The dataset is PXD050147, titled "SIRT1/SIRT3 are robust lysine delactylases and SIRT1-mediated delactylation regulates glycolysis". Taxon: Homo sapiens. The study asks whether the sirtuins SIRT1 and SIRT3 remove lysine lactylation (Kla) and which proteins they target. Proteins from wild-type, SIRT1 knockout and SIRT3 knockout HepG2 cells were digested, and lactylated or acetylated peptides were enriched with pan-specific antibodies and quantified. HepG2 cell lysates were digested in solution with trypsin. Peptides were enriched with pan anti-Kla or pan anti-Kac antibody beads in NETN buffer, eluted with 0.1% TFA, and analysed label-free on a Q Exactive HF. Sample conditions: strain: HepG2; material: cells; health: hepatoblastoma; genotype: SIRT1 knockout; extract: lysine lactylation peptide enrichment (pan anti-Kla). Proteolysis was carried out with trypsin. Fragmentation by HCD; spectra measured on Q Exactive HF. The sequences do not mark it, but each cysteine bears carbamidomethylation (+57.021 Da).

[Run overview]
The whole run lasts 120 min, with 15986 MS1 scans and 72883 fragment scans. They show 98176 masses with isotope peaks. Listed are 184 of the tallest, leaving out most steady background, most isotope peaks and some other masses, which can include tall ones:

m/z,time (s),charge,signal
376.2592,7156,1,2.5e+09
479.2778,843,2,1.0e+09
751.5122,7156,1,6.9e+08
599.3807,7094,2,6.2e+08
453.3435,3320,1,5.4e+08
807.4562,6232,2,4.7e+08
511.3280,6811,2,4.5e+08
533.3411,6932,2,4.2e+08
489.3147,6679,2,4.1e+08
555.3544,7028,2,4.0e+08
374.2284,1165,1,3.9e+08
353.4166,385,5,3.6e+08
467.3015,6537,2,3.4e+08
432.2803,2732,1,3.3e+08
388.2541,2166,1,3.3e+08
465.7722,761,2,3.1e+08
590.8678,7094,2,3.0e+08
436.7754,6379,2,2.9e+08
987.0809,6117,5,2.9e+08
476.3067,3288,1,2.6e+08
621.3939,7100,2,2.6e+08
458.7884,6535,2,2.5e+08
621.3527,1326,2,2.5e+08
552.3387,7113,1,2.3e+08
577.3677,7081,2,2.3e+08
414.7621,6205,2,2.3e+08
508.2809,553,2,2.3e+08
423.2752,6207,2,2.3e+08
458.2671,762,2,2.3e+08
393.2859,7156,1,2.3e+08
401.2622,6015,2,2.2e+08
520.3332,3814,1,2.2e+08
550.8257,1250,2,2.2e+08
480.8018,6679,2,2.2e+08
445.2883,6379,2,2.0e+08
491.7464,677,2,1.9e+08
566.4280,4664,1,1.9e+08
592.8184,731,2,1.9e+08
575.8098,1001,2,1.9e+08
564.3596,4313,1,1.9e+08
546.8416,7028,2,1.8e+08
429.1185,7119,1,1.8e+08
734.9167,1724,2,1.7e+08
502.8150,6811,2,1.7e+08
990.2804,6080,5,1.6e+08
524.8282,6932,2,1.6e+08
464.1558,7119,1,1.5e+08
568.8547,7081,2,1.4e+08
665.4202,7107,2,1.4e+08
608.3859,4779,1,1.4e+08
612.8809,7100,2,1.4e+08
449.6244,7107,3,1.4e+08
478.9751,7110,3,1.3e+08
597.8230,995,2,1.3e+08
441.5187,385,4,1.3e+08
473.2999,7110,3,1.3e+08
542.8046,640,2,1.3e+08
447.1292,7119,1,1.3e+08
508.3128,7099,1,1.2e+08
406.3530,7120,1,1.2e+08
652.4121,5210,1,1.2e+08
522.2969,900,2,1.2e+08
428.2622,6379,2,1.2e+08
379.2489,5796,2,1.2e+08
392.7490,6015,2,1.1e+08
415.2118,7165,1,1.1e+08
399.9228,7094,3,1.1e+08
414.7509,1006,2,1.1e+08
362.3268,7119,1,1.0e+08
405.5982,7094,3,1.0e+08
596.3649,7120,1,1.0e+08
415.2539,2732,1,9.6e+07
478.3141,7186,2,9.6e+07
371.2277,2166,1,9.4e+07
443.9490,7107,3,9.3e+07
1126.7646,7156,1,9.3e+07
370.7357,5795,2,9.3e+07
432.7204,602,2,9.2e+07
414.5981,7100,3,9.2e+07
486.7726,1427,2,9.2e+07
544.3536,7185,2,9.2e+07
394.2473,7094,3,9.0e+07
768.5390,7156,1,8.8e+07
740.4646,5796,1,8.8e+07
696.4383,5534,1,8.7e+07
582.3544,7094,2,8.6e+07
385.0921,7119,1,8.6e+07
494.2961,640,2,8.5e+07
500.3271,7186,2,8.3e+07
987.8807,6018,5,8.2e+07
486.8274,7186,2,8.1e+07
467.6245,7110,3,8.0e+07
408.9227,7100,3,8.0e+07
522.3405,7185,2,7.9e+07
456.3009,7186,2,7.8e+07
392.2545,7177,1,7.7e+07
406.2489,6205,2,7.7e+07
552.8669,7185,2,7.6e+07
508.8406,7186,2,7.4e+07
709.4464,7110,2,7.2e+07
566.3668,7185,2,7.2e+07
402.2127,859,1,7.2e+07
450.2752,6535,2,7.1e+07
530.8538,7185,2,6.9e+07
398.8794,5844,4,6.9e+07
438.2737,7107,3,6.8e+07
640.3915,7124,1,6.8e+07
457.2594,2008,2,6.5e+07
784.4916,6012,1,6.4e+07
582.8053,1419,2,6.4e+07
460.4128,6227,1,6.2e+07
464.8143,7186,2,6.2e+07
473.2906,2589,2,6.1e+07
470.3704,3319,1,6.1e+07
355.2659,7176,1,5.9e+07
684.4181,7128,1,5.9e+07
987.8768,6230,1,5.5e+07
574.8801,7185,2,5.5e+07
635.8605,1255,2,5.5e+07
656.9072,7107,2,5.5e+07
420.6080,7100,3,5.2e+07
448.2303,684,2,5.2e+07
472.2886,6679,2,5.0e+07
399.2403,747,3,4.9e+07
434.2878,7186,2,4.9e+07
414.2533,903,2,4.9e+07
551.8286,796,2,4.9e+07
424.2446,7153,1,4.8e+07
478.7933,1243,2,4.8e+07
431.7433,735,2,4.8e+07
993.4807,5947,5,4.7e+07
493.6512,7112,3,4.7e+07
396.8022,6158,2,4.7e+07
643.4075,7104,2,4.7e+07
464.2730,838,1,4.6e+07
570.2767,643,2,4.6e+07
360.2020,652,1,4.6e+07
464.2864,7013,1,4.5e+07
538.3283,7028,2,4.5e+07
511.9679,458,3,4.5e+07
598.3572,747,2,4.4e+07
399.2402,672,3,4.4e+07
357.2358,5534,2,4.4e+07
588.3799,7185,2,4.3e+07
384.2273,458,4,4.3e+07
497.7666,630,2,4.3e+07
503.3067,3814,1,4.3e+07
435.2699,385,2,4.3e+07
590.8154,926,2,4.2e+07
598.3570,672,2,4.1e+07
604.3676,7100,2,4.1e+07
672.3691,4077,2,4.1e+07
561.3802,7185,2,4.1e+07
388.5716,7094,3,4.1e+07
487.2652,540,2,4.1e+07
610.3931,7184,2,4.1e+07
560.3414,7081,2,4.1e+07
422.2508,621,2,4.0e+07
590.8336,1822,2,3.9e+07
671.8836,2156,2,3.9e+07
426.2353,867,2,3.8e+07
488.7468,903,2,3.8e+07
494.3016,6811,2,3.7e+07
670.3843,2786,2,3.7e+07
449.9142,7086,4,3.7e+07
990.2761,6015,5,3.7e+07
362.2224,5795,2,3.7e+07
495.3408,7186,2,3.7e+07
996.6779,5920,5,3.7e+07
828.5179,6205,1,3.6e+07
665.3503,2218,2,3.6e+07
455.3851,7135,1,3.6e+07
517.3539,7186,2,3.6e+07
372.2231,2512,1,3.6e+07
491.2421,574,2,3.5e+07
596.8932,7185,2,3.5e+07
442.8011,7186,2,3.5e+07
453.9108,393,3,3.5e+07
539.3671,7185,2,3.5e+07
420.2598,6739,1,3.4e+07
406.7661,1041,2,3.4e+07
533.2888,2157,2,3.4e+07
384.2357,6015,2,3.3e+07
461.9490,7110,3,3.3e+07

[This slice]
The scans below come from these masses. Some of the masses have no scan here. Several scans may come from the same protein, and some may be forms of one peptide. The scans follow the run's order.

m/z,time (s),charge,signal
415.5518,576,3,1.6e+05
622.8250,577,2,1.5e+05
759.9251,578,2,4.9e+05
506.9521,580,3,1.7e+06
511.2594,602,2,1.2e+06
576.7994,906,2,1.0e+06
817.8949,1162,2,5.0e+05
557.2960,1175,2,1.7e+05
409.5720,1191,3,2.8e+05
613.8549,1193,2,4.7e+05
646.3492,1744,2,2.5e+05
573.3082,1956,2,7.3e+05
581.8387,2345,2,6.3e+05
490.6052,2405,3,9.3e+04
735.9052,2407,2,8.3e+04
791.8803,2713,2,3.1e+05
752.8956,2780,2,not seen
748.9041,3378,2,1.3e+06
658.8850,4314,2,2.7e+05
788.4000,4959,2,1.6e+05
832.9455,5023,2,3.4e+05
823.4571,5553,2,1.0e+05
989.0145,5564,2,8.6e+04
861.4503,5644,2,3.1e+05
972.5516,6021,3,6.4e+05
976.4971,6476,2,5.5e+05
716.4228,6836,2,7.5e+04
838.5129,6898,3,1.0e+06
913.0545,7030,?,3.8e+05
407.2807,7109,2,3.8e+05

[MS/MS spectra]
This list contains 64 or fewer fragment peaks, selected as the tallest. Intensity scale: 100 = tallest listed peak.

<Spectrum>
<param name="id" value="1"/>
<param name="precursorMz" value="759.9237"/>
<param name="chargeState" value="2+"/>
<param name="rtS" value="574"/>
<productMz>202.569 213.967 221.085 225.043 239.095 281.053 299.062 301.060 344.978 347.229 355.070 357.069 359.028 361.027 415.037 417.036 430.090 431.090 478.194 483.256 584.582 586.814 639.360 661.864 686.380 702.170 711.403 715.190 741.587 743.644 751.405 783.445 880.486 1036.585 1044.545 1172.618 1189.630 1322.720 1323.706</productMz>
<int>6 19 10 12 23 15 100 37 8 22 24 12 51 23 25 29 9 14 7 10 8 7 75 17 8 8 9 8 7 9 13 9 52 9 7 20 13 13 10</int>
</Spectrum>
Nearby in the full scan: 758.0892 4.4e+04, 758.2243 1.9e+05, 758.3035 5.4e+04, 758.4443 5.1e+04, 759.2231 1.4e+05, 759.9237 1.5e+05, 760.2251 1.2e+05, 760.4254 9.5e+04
Putative peptide: PVSQARPPPNQK[+72.0211]K 85% or another sequence or form 15%
From: Parafibromin (CDC73, Q6P1J9)
Assigned peaks:
- 347.229: y2
- 483.256: b5
- 586.814: b11^2
- 639.360: b6
- 661.864: y11^2
- 686.380: y5
- 711.403: y12^2
- 751.405: prec-NH3^2
- 783.445: y6
- 880.486: y7
- 1036.585: y8
- 1044.545: b10
- 1172.618: b11
- 1322.720: y11

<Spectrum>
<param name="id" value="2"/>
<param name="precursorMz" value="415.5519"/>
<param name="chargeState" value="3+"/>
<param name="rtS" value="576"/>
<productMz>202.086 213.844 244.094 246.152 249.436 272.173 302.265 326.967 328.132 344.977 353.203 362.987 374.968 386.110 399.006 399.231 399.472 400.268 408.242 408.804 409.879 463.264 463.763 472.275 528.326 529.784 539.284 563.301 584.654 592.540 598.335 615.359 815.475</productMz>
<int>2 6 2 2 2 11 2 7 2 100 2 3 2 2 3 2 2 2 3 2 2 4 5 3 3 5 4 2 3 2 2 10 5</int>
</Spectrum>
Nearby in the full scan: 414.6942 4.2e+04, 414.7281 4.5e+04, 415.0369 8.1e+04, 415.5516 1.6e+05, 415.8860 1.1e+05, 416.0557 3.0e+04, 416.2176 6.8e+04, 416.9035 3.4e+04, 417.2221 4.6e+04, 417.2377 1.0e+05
Putative peptide: WDQK[+72.0211]SQKPR 75% or another sequence or form 25%
From: Eukaryotic translation initiation factor 3 subunit D (EIF3D, O15371), if the peptide is right
Assigned peaks:
- 272.173: y2
- 399.231: y6-H2O^2
- 400.268: y3
- 408.242: y6^2
- 409.879: prec-NH3^3
- 463.264: y7-H2O^2
- 463.763: y7-NH3^2
- 472.275: y7^2
- 528.326: y4
- 529.784: y8^2
- 598.335: y5-NH3
- 615.359: y5
- 815.475: y6

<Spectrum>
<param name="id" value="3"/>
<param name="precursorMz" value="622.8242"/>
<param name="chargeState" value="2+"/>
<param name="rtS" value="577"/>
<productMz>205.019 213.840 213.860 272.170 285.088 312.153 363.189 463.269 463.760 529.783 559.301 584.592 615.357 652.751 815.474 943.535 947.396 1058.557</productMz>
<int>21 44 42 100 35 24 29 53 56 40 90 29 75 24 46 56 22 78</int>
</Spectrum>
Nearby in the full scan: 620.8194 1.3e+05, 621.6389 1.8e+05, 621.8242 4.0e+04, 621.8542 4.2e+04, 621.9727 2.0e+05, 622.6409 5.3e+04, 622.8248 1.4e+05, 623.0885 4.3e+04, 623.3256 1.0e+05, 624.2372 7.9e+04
Putative peptide: WDQK[+72.0211]SQKPR 90%
From: Eukaryotic translation initiation factor 3 subunit D (EIF3D, O15371)
Assigned peaks:
- 272.170: y2
- 463.269: y7-H2O^2
- 463.760: y7-NH3^2
- 529.783: y8^2
- 615.357: y5
- 815.474: y6
- 943.535: y7
- 1058.557: y8

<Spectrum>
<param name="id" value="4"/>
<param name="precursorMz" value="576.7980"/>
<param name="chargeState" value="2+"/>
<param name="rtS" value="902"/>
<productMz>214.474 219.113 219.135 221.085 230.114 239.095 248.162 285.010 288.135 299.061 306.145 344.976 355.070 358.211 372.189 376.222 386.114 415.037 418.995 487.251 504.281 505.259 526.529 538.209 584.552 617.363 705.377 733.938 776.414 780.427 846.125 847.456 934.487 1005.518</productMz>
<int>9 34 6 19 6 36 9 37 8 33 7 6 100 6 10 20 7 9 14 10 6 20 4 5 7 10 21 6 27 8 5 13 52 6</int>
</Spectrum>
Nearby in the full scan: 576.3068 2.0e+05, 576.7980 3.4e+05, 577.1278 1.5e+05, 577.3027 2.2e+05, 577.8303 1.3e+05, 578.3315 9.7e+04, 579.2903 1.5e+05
Putative peptide: FASAAK[+72.0211]EGATK 90%
From: ADP-ribosylation factor GTPase-activating protein 1 (ARFGAP1, Q8N6T3)
Assigned peaks:
- 219.113: b2
- 230.114: internal-ASA
- 248.162: y2
- 288.135: b3-H2O
- 306.145: b3
- 358.211: y4-H2O
- 376.222: y4
- 487.251: y5-H2O
- 505.259: y5
- 705.377: y6
- 776.414: y7
- 847.456: y8
- 934.487: y9
- 1005.518: y10

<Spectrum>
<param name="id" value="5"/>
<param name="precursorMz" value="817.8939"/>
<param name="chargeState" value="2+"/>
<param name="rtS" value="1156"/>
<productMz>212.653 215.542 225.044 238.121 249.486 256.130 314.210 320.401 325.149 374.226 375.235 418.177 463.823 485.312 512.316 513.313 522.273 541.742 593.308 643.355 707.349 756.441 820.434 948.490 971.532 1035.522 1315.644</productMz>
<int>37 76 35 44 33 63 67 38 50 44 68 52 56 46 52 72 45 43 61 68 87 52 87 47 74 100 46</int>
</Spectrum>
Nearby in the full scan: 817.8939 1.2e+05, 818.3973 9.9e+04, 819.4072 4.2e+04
Putative peptide: GPTSQESQLNAM[+15.9949]K[+72.0211]R 90%
From: Integrator complex subunit 12 (INTS12, Q96CB8)
Assigned peaks:
- 238.121: b3-H2O
- 256.130: b3
- 325.149: b4-H2O
- 375.235: y2
- 522.273: y3
- 593.308: y4
- 643.355: y5-CH4SO
- 707.349: y5
- 756.441: y6-CH4SO
- 820.434: y6
- 948.490: y7
- 971.532: y8-CH4SO
- 1035.522: y8

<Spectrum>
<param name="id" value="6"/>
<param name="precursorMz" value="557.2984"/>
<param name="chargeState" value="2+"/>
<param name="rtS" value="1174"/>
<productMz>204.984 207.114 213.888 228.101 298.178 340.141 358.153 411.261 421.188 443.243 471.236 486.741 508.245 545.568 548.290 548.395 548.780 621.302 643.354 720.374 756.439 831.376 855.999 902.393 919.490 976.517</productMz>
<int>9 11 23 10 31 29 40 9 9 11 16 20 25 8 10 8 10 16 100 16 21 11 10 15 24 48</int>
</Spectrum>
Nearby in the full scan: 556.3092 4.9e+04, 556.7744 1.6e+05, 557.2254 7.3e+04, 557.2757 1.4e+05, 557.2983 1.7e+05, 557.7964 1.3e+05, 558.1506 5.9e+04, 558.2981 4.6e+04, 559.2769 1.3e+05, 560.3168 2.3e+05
Putative peptide: HGYIPGK[+72.0211]NR 85% or another sequence or form 15%
From: Coronin-1C (CORO1C, Q9ULV4)
Assigned peaks:
- 340.141: b3-H2O
- 358.153: b3
- 443.243: a4
- 471.236: b4
- 548.290: prec-H2O^2
- 548.780: prec-NH3^2
- 643.354: y5
- 756.439: y6
- 919.490: y7
- 976.517: y8

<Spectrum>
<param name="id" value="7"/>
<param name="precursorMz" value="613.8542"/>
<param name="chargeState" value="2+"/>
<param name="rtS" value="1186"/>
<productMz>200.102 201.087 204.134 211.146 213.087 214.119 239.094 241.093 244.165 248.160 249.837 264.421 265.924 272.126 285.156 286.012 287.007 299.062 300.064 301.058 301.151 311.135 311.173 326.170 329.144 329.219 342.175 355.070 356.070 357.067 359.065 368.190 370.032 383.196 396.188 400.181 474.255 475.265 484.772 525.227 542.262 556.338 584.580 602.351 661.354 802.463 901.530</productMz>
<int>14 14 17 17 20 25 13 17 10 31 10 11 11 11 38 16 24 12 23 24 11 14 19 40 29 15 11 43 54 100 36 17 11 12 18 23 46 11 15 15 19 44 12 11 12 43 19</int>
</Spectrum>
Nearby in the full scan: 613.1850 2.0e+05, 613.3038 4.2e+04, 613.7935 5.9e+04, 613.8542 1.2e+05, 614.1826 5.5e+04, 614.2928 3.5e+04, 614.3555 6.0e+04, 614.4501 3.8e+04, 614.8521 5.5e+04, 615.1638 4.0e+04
Putative peptide: DPLVK[+72.0211]KPETK 85% or another sequence or form 15%
From: Integrator complex subunit 12 (INTS12, Q96CB8)
Assigned peaks:
- 213.087: b2
- 248.160: y2
- 326.170: b3
- 474.255: y4
- 556.338: y9^2
- 602.351: y5
- 802.463: y6
- 901.530: y7

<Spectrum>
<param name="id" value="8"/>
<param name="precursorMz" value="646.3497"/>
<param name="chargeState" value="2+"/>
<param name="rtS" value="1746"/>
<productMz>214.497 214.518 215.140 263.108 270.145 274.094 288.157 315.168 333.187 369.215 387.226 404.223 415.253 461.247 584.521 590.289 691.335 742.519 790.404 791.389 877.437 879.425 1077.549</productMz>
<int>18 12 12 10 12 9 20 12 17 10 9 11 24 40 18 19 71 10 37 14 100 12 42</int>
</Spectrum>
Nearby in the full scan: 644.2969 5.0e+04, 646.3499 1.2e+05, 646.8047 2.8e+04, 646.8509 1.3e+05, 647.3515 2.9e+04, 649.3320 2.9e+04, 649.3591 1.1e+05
Putative peptide: TLK[+72.0211]SVTEGASAR 90%
From: Parafibromin (CDC73, Q6P1J9)
Assigned peaks:
- 215.140: b2
- 270.145: internal-K[+72.0211]S-H2O
- 288.157: internal-K[+72.0211]S
- 333.187: y3
- 404.223: y4
- 415.253: b3
- 461.247: y5
- 590.289: y6
- 691.335: y7
- 790.404: y8
- 877.437: y9
- 1077.549: y10

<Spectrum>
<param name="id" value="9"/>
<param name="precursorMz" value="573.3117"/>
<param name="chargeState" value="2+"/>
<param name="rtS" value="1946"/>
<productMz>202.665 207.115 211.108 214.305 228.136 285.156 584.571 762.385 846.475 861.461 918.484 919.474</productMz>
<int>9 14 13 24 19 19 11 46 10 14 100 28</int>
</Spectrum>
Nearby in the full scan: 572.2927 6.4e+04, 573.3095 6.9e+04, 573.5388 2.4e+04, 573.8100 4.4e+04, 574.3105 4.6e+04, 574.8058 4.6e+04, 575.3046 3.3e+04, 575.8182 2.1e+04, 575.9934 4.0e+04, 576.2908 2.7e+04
Putative peptide: VQGVGSK[+72.0211]GWR 35% or another sequence or form 65%
From: ADP-ribosylation factor GTPase-activating protein 1 (ARFGAP1, Q8N6T3), if the peptide is right
Assigned peaks:
- 211.108: b2-NH3
- 228.136: b2
- 285.156: b3
- 762.385: y6
- 861.461: y7
- 918.484: y8

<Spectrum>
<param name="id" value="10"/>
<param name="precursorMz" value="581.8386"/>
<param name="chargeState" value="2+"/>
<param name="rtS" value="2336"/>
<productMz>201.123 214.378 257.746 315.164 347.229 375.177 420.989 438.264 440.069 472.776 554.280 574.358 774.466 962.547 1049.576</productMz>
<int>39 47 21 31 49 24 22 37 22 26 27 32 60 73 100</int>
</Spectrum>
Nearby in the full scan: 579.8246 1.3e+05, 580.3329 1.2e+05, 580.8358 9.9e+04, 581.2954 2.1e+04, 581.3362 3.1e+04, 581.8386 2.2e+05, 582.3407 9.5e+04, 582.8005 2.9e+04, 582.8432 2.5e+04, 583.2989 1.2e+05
Putative peptide: ISSTK[+72.0211]NISIK 90%
From: Integrator complex subunit 12 (INTS12, Q96CB8)
Assigned peaks:
- 201.123: b2
- 315.164: internal-K[+72.0211]N
- 347.229: y3
- 438.264: y7^2
- 472.776: y8-H2O^2
- 574.358: y5
- 774.466: y6
- 962.547: y8
- 1049.576: y9

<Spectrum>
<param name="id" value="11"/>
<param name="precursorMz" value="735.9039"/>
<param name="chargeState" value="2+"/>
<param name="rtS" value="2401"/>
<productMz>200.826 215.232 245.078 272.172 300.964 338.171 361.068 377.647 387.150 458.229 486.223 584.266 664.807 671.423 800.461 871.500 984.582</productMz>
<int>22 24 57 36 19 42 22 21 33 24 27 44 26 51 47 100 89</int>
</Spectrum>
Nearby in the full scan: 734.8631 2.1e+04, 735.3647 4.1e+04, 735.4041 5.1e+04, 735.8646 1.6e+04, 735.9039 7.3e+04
Putative peptide: AADEVLAEAKK[+72.0211]PR with an M+1 precursor 35% or AADEVLAEAK[+72.0211]KPR with an M+1 precursor 35% or another sequence or form 30%
From: Parafibromin (CDC73, Q6P1J9), if the peptide is right
Assigned peaks under the best match:
- 245.078: internal-DE
- 272.172: y2
- 387.150: b4
- 486.223: b5
- 671.423: y5
- 800.461: y6
- 871.500: y7
- 984.582: y8

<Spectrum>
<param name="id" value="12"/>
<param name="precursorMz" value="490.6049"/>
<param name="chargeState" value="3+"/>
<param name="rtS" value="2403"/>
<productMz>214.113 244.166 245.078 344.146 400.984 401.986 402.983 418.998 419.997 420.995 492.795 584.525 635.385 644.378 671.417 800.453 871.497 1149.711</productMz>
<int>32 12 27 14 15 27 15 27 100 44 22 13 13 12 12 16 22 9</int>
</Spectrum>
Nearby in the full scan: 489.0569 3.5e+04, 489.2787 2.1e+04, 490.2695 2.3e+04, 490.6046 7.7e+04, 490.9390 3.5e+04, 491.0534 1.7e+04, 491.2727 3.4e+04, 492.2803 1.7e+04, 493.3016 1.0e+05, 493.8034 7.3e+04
Putative peptide: AADEVLAEAK[+72.0211]KPR 20% or AADEVLAEAKK[+72.0211]PR 20% or another sequence or form 60%
From: Parafibromin (CDC73, Q6P1J9), if the peptide is right
Assigned peaks under the best match:
- 492.795: y8^2
- 671.417: y5
- 800.453: y6
- 871.497: y7

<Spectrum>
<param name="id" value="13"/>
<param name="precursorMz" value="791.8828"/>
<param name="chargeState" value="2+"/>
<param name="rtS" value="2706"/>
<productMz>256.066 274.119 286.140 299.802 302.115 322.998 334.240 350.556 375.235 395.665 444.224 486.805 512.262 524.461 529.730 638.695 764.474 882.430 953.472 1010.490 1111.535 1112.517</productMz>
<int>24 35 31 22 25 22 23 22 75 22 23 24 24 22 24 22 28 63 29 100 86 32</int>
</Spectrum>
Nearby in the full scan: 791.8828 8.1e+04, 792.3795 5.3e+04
Putative peptide: VADWTGATYQDK[+72.0211]R 75% or another sequence or form 25%
From: Eukaryotic translation initiation factor 3 subunit D (EIF3D, O15371), if the peptide is right
Assigned peaks:
- 274.119: internal-DW-CO
- 286.140: b3
- 302.115: internal-DW
- 375.235: y2
- 882.430: y6
- 953.472: y7
- 1010.490: y8
- 1111.535: y9

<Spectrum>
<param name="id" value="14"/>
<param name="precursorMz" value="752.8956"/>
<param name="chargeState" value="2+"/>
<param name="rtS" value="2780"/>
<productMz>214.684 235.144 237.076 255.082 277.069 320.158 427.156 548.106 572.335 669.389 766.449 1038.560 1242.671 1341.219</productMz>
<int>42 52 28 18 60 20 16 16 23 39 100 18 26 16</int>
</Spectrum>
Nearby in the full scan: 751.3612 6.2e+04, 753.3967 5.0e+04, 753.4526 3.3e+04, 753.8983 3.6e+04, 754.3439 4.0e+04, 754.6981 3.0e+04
Putative peptide: YVGFGNTPPPQK[+72.0211]K 80% or YVGFGNTPPPQKK[+72.0211] 5%
From: ADP-ribosylation factor GTPase-activating protein 1 (ARFGAP1, Q8N6T3)
Assigned peaks under the best match:
- 235.144: a2
- 320.158: b3
- 572.335: y4
- 669.389: y5
- 766.449: y6
- 1038.560: y9
- 1242.671: y11

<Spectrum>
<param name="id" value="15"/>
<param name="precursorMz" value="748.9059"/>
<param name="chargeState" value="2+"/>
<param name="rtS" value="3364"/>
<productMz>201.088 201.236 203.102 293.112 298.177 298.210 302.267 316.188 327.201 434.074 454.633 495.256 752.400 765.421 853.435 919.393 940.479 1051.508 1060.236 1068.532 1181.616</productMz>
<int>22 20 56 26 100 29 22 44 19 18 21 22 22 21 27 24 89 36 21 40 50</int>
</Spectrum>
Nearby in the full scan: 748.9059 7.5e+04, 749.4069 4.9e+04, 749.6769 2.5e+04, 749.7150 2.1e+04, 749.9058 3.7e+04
Putative peptide: TTILQSTGK[+72.0211]NFSK 75% or another sequence or form 25%
From: Parafibromin (CDC73, Q6P1J9), if the peptide is right
Assigned peaks:
- 203.102: b2
- 298.177: b3-H2O
- 316.188: b3
- 495.256: y4
- 752.400: y6
- 853.435: y7
- 940.479: y8
- 1051.508: y9-NH3
- 1068.532: y9
- 1181.616: y10

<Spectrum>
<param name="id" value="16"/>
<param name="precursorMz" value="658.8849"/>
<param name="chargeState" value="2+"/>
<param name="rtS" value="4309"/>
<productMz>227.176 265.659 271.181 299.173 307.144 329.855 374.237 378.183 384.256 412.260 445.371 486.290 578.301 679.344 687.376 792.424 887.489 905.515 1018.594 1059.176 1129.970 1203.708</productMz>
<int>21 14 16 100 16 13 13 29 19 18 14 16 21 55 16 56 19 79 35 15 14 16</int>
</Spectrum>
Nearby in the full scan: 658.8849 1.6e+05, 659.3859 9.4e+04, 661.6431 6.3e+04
Putative peptide: IGQILLTK[+72.0211]ACK 90%
From: Nuclear receptor coactivator 6 (NCOA6, Q14686)
Assigned peaks:
- 227.176: internal-IL
- 271.181: a3
- 299.173: b3
- 307.144: y2
- 378.183: y3
- 412.260: b4
- 486.290: internal-LTK[+72.0211]A
- 578.301: y4
- 679.344: y5
- 792.424: y6
- 887.489: y7-H2O
- 905.515: y7
- 1018.594: y8

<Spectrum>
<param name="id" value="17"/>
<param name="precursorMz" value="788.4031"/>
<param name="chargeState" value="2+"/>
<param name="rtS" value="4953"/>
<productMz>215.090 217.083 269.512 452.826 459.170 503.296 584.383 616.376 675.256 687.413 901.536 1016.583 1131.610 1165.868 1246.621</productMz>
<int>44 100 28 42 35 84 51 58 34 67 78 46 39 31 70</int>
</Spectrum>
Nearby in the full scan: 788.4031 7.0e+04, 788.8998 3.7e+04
Putative peptide: TDLDDDITALK[+72.0211]QR 75% or another sequence or form 25%
From: Parafibromin (CDC73, Q6P1J9), if the peptide is right
Assigned peaks:
- 217.083: b2
- 503.296: y3
- 616.376: y4
- 675.256: b6
- 687.413: y5
- 901.536: y7
- 1016.583: y8
- 1131.610: y9
- 1246.621: y10

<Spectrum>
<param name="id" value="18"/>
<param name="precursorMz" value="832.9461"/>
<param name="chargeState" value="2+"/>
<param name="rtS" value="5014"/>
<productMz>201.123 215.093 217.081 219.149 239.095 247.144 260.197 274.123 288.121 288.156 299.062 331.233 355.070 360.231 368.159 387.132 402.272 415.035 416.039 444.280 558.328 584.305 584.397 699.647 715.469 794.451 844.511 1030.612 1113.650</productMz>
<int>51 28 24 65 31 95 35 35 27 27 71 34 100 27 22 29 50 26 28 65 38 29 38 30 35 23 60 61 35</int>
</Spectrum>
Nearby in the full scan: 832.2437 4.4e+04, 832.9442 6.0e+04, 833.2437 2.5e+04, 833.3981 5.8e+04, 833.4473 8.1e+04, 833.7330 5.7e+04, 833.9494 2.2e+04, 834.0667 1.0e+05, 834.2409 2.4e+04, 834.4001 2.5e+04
Putative peptide: SLSEAM[+15.9949]SVEK[+72.0211]IAAIK 75% or another sequence or form 25%
From: Parafibromin (CDC73, Q6P1J9), if the peptide is right
Assigned peaks:
- 201.123: b2
- 260.197: y2
- 288.156: b3
- 331.233: y3
- 402.272: y4
- 715.469: y6
- 844.511: y7
- 1030.612: y9
- 1113.650: y10-CH4SO

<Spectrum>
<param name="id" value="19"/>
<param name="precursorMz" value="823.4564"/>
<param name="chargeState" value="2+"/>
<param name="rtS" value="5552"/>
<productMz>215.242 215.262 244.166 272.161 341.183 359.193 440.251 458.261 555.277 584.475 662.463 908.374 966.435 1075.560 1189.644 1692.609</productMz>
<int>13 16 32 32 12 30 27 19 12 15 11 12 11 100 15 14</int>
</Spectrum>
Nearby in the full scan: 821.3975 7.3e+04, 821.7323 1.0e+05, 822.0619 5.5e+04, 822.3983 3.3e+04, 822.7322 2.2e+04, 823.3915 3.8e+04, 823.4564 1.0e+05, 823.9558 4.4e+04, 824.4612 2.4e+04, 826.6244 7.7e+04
Putative peptide: K[+72.0211]ASVIPTLQDLSSSK 40% or another sequence or form 60%
From: Nuclear receptor coactivator 6 (NCOA6, Q14686), if the peptide is right
Assigned peaks:
- 244.166: a2
- 272.161: b2
- 341.183: b3-H2O
- 359.193: b3
- 440.251: b4-H2O
- 458.261: b4
- 555.277: internal-PTLQD
- 1075.560: y10

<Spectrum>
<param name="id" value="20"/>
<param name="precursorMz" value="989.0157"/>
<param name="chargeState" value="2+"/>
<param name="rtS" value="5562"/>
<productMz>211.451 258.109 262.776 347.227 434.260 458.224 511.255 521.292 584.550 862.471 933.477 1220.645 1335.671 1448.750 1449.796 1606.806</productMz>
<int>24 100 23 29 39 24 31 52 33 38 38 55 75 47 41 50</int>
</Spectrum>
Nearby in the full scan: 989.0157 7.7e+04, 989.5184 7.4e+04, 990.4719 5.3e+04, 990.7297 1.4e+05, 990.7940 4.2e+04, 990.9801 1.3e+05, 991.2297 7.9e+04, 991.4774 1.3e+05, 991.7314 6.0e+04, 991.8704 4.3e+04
Putative peptide: GEALSALDSK[+72.0211]ANNLSSLSK 75% or another sequence or form 25%
From: Vesicle-trafficking protein SEC22b (SEC22B, O75396), if the peptide is right
Assigned peaks:
- 258.109: b3
- 347.227: y3
- 434.260: y4
- 458.224: b5
- 511.255: b6-H2O
- 521.292: y5
- 862.471: y8
- 1220.645: y11
- 1335.671: y12
- 1448.750: y13
- 1606.806: y15

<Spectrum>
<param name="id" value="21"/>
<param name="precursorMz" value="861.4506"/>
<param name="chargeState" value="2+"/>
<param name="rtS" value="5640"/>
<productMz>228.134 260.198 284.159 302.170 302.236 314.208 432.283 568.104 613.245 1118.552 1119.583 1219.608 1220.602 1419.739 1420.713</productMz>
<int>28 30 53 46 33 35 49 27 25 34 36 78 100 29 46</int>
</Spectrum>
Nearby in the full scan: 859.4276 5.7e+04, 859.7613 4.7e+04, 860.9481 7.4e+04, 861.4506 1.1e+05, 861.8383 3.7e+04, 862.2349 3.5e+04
Putative peptide: STIK[+72.0211]TDLDDDITALK with an M+1 precursor 40% or another sequence or form 60%
From: Parafibromin (CDC73, Q6P1J9), if the peptide is right
Assigned peaks:
- 260.198: y2
- 284.159: b3-H2O
- 302.170: b3
- 314.208: y3-NH3
- 432.283: y4
- 1118.552: y10
- 1219.608: y11
- 1220.602: y11+i
- 1419.739: y12

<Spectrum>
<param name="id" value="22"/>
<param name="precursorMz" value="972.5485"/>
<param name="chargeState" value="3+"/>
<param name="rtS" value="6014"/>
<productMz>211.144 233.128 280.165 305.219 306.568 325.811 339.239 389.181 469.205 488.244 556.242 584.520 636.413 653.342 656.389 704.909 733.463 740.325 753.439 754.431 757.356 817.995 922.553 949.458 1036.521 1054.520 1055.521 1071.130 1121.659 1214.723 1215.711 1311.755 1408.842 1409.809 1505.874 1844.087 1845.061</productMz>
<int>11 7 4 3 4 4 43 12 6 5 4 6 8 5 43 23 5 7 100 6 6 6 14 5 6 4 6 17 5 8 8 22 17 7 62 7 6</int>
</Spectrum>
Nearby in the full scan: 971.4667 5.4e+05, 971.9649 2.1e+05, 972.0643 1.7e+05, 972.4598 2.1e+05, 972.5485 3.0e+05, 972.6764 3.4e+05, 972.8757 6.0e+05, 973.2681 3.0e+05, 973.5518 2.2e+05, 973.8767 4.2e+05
Putative peptide: unknown

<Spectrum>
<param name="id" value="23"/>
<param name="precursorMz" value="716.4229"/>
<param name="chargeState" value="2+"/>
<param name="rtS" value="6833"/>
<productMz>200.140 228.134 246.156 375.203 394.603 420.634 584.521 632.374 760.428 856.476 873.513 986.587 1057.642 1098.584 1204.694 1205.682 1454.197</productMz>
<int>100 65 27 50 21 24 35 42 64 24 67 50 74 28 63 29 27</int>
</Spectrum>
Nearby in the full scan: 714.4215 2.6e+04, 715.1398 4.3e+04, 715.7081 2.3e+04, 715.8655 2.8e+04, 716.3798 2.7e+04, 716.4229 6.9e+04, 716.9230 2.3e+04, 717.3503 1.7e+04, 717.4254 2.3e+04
Putative peptide: NIFAILQSVK[+72.0211]AR 70% or another sequence or form 30%
From: Parafibromin (CDC73, Q6P1J9), if the peptide is right
Assigned peaks:
- 200.140: a2
- 228.134: b2
- 246.156: y2
- 375.203: b3
- 632.374: y5
- 760.428: y6
- 856.476: y7-NH3
- 873.513: y7
- 986.587: y8
- 1057.642: y9
- 1204.694: y10

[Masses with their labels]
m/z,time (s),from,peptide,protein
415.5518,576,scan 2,WDQK[+72.0211]SQKPR (uncertain),"EIF3D, if the peptide is right"
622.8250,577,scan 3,WDQK[+72.0211]SQKPR,EIF3D
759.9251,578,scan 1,PVSQARPPPNQK[+72.0211]K,CDC73
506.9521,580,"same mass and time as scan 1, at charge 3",PVSQARPPPNQK[+72.0211]K,CDC73
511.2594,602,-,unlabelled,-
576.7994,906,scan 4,FASAAK[+72.0211]EGATK,ARFGAP1
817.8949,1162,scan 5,GPTSQESQLNAM[+15.9949]K[+72.0211]R,INTS12
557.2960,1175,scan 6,HGYIPGK[+72.0211]NR,CORO1C
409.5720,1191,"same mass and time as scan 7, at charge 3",DPLVK[+72.0211]KPETK,INTS12
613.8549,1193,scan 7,DPLVK[+72.0211]KPETK,INTS12
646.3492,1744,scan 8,TLK[+72.0211]SVTEGASAR,CDC73
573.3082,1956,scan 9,VQGVGSK[+72.0211]GWR (only a guess),"ARFGAP1, if the peptide is right"
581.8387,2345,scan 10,ISSTK[+72.0211]NISIK,INTS12
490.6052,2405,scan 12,AADEVLAEAK[+72.0211]KPR (only a guess),"CDC73, if the peptide is right"
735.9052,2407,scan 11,AADEVLAEAKK[+72.0211]PR with an M+1 precursor (only a guess),"CDC73, if the peptide is right"
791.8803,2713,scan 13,VADWTGATYQDK[+72.0211]R (uncertain),"EIF3D, if the peptide is right"
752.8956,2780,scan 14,YVGFGNTPPPQK[+72.0211]K (site uncertain),ARFGAP1
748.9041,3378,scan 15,TTILQSTGK[+72.0211]NFSK (uncertain),"CDC73, if the peptide is right"
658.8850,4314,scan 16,IGQILLTK[+72.0211]ACK,NCOA6
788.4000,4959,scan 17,TDLDDDITALK[+72.0211]QR (uncertain),"CDC73, if the peptide is right"
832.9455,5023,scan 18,SLSEAM[+15.9949]SVEK[+72.0211]IAAIK (uncertain),"CDC73, if the peptide is right"
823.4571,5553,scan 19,K[+72.0211]ASVIPTLQDLSSSK (only a guess),"NCOA6, if the peptide is right"
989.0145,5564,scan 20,GEALSALDSK[+72.0211]ANNLSSLSK (uncertain),"SEC22B, if the peptide is right"
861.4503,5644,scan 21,STIK[+72.0211]TDLDDDITALK with an M+1 precursor (only a guess),"CDC73, if the peptide is right"
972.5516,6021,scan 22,unlabelled,-
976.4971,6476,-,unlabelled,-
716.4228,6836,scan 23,NIFAILQSVK[+72.0211]AR (uncertain),"CDC73, if the peptide is right"
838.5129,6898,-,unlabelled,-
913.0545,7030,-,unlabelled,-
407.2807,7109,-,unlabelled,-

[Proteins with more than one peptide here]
- Scans 1 and 8: 2 peptides of Parafibromin (CDC73, Q6P1J9). These scans cover residues 319-330 and 343-355 of its 531 residues. Scans 11, 12, 15, 17, 18, 21 and 23 may belong here too.
- Scans 4 and 14: 2 peptides of ADP-ribosylation factor GTPase-activating protein 1 (ARFGAP1, Q8N6T3). These scans cover residues 183-195 and 221-231 of its 406 residues. Scan 9 may belong here too.
- Scans 5, 7 and 10: 3 peptides of Integrator complex subunit 12 (INTS12, Q96CB8). These scans cover residues 59-68, 243-252 and 434-447 of its 462 residues.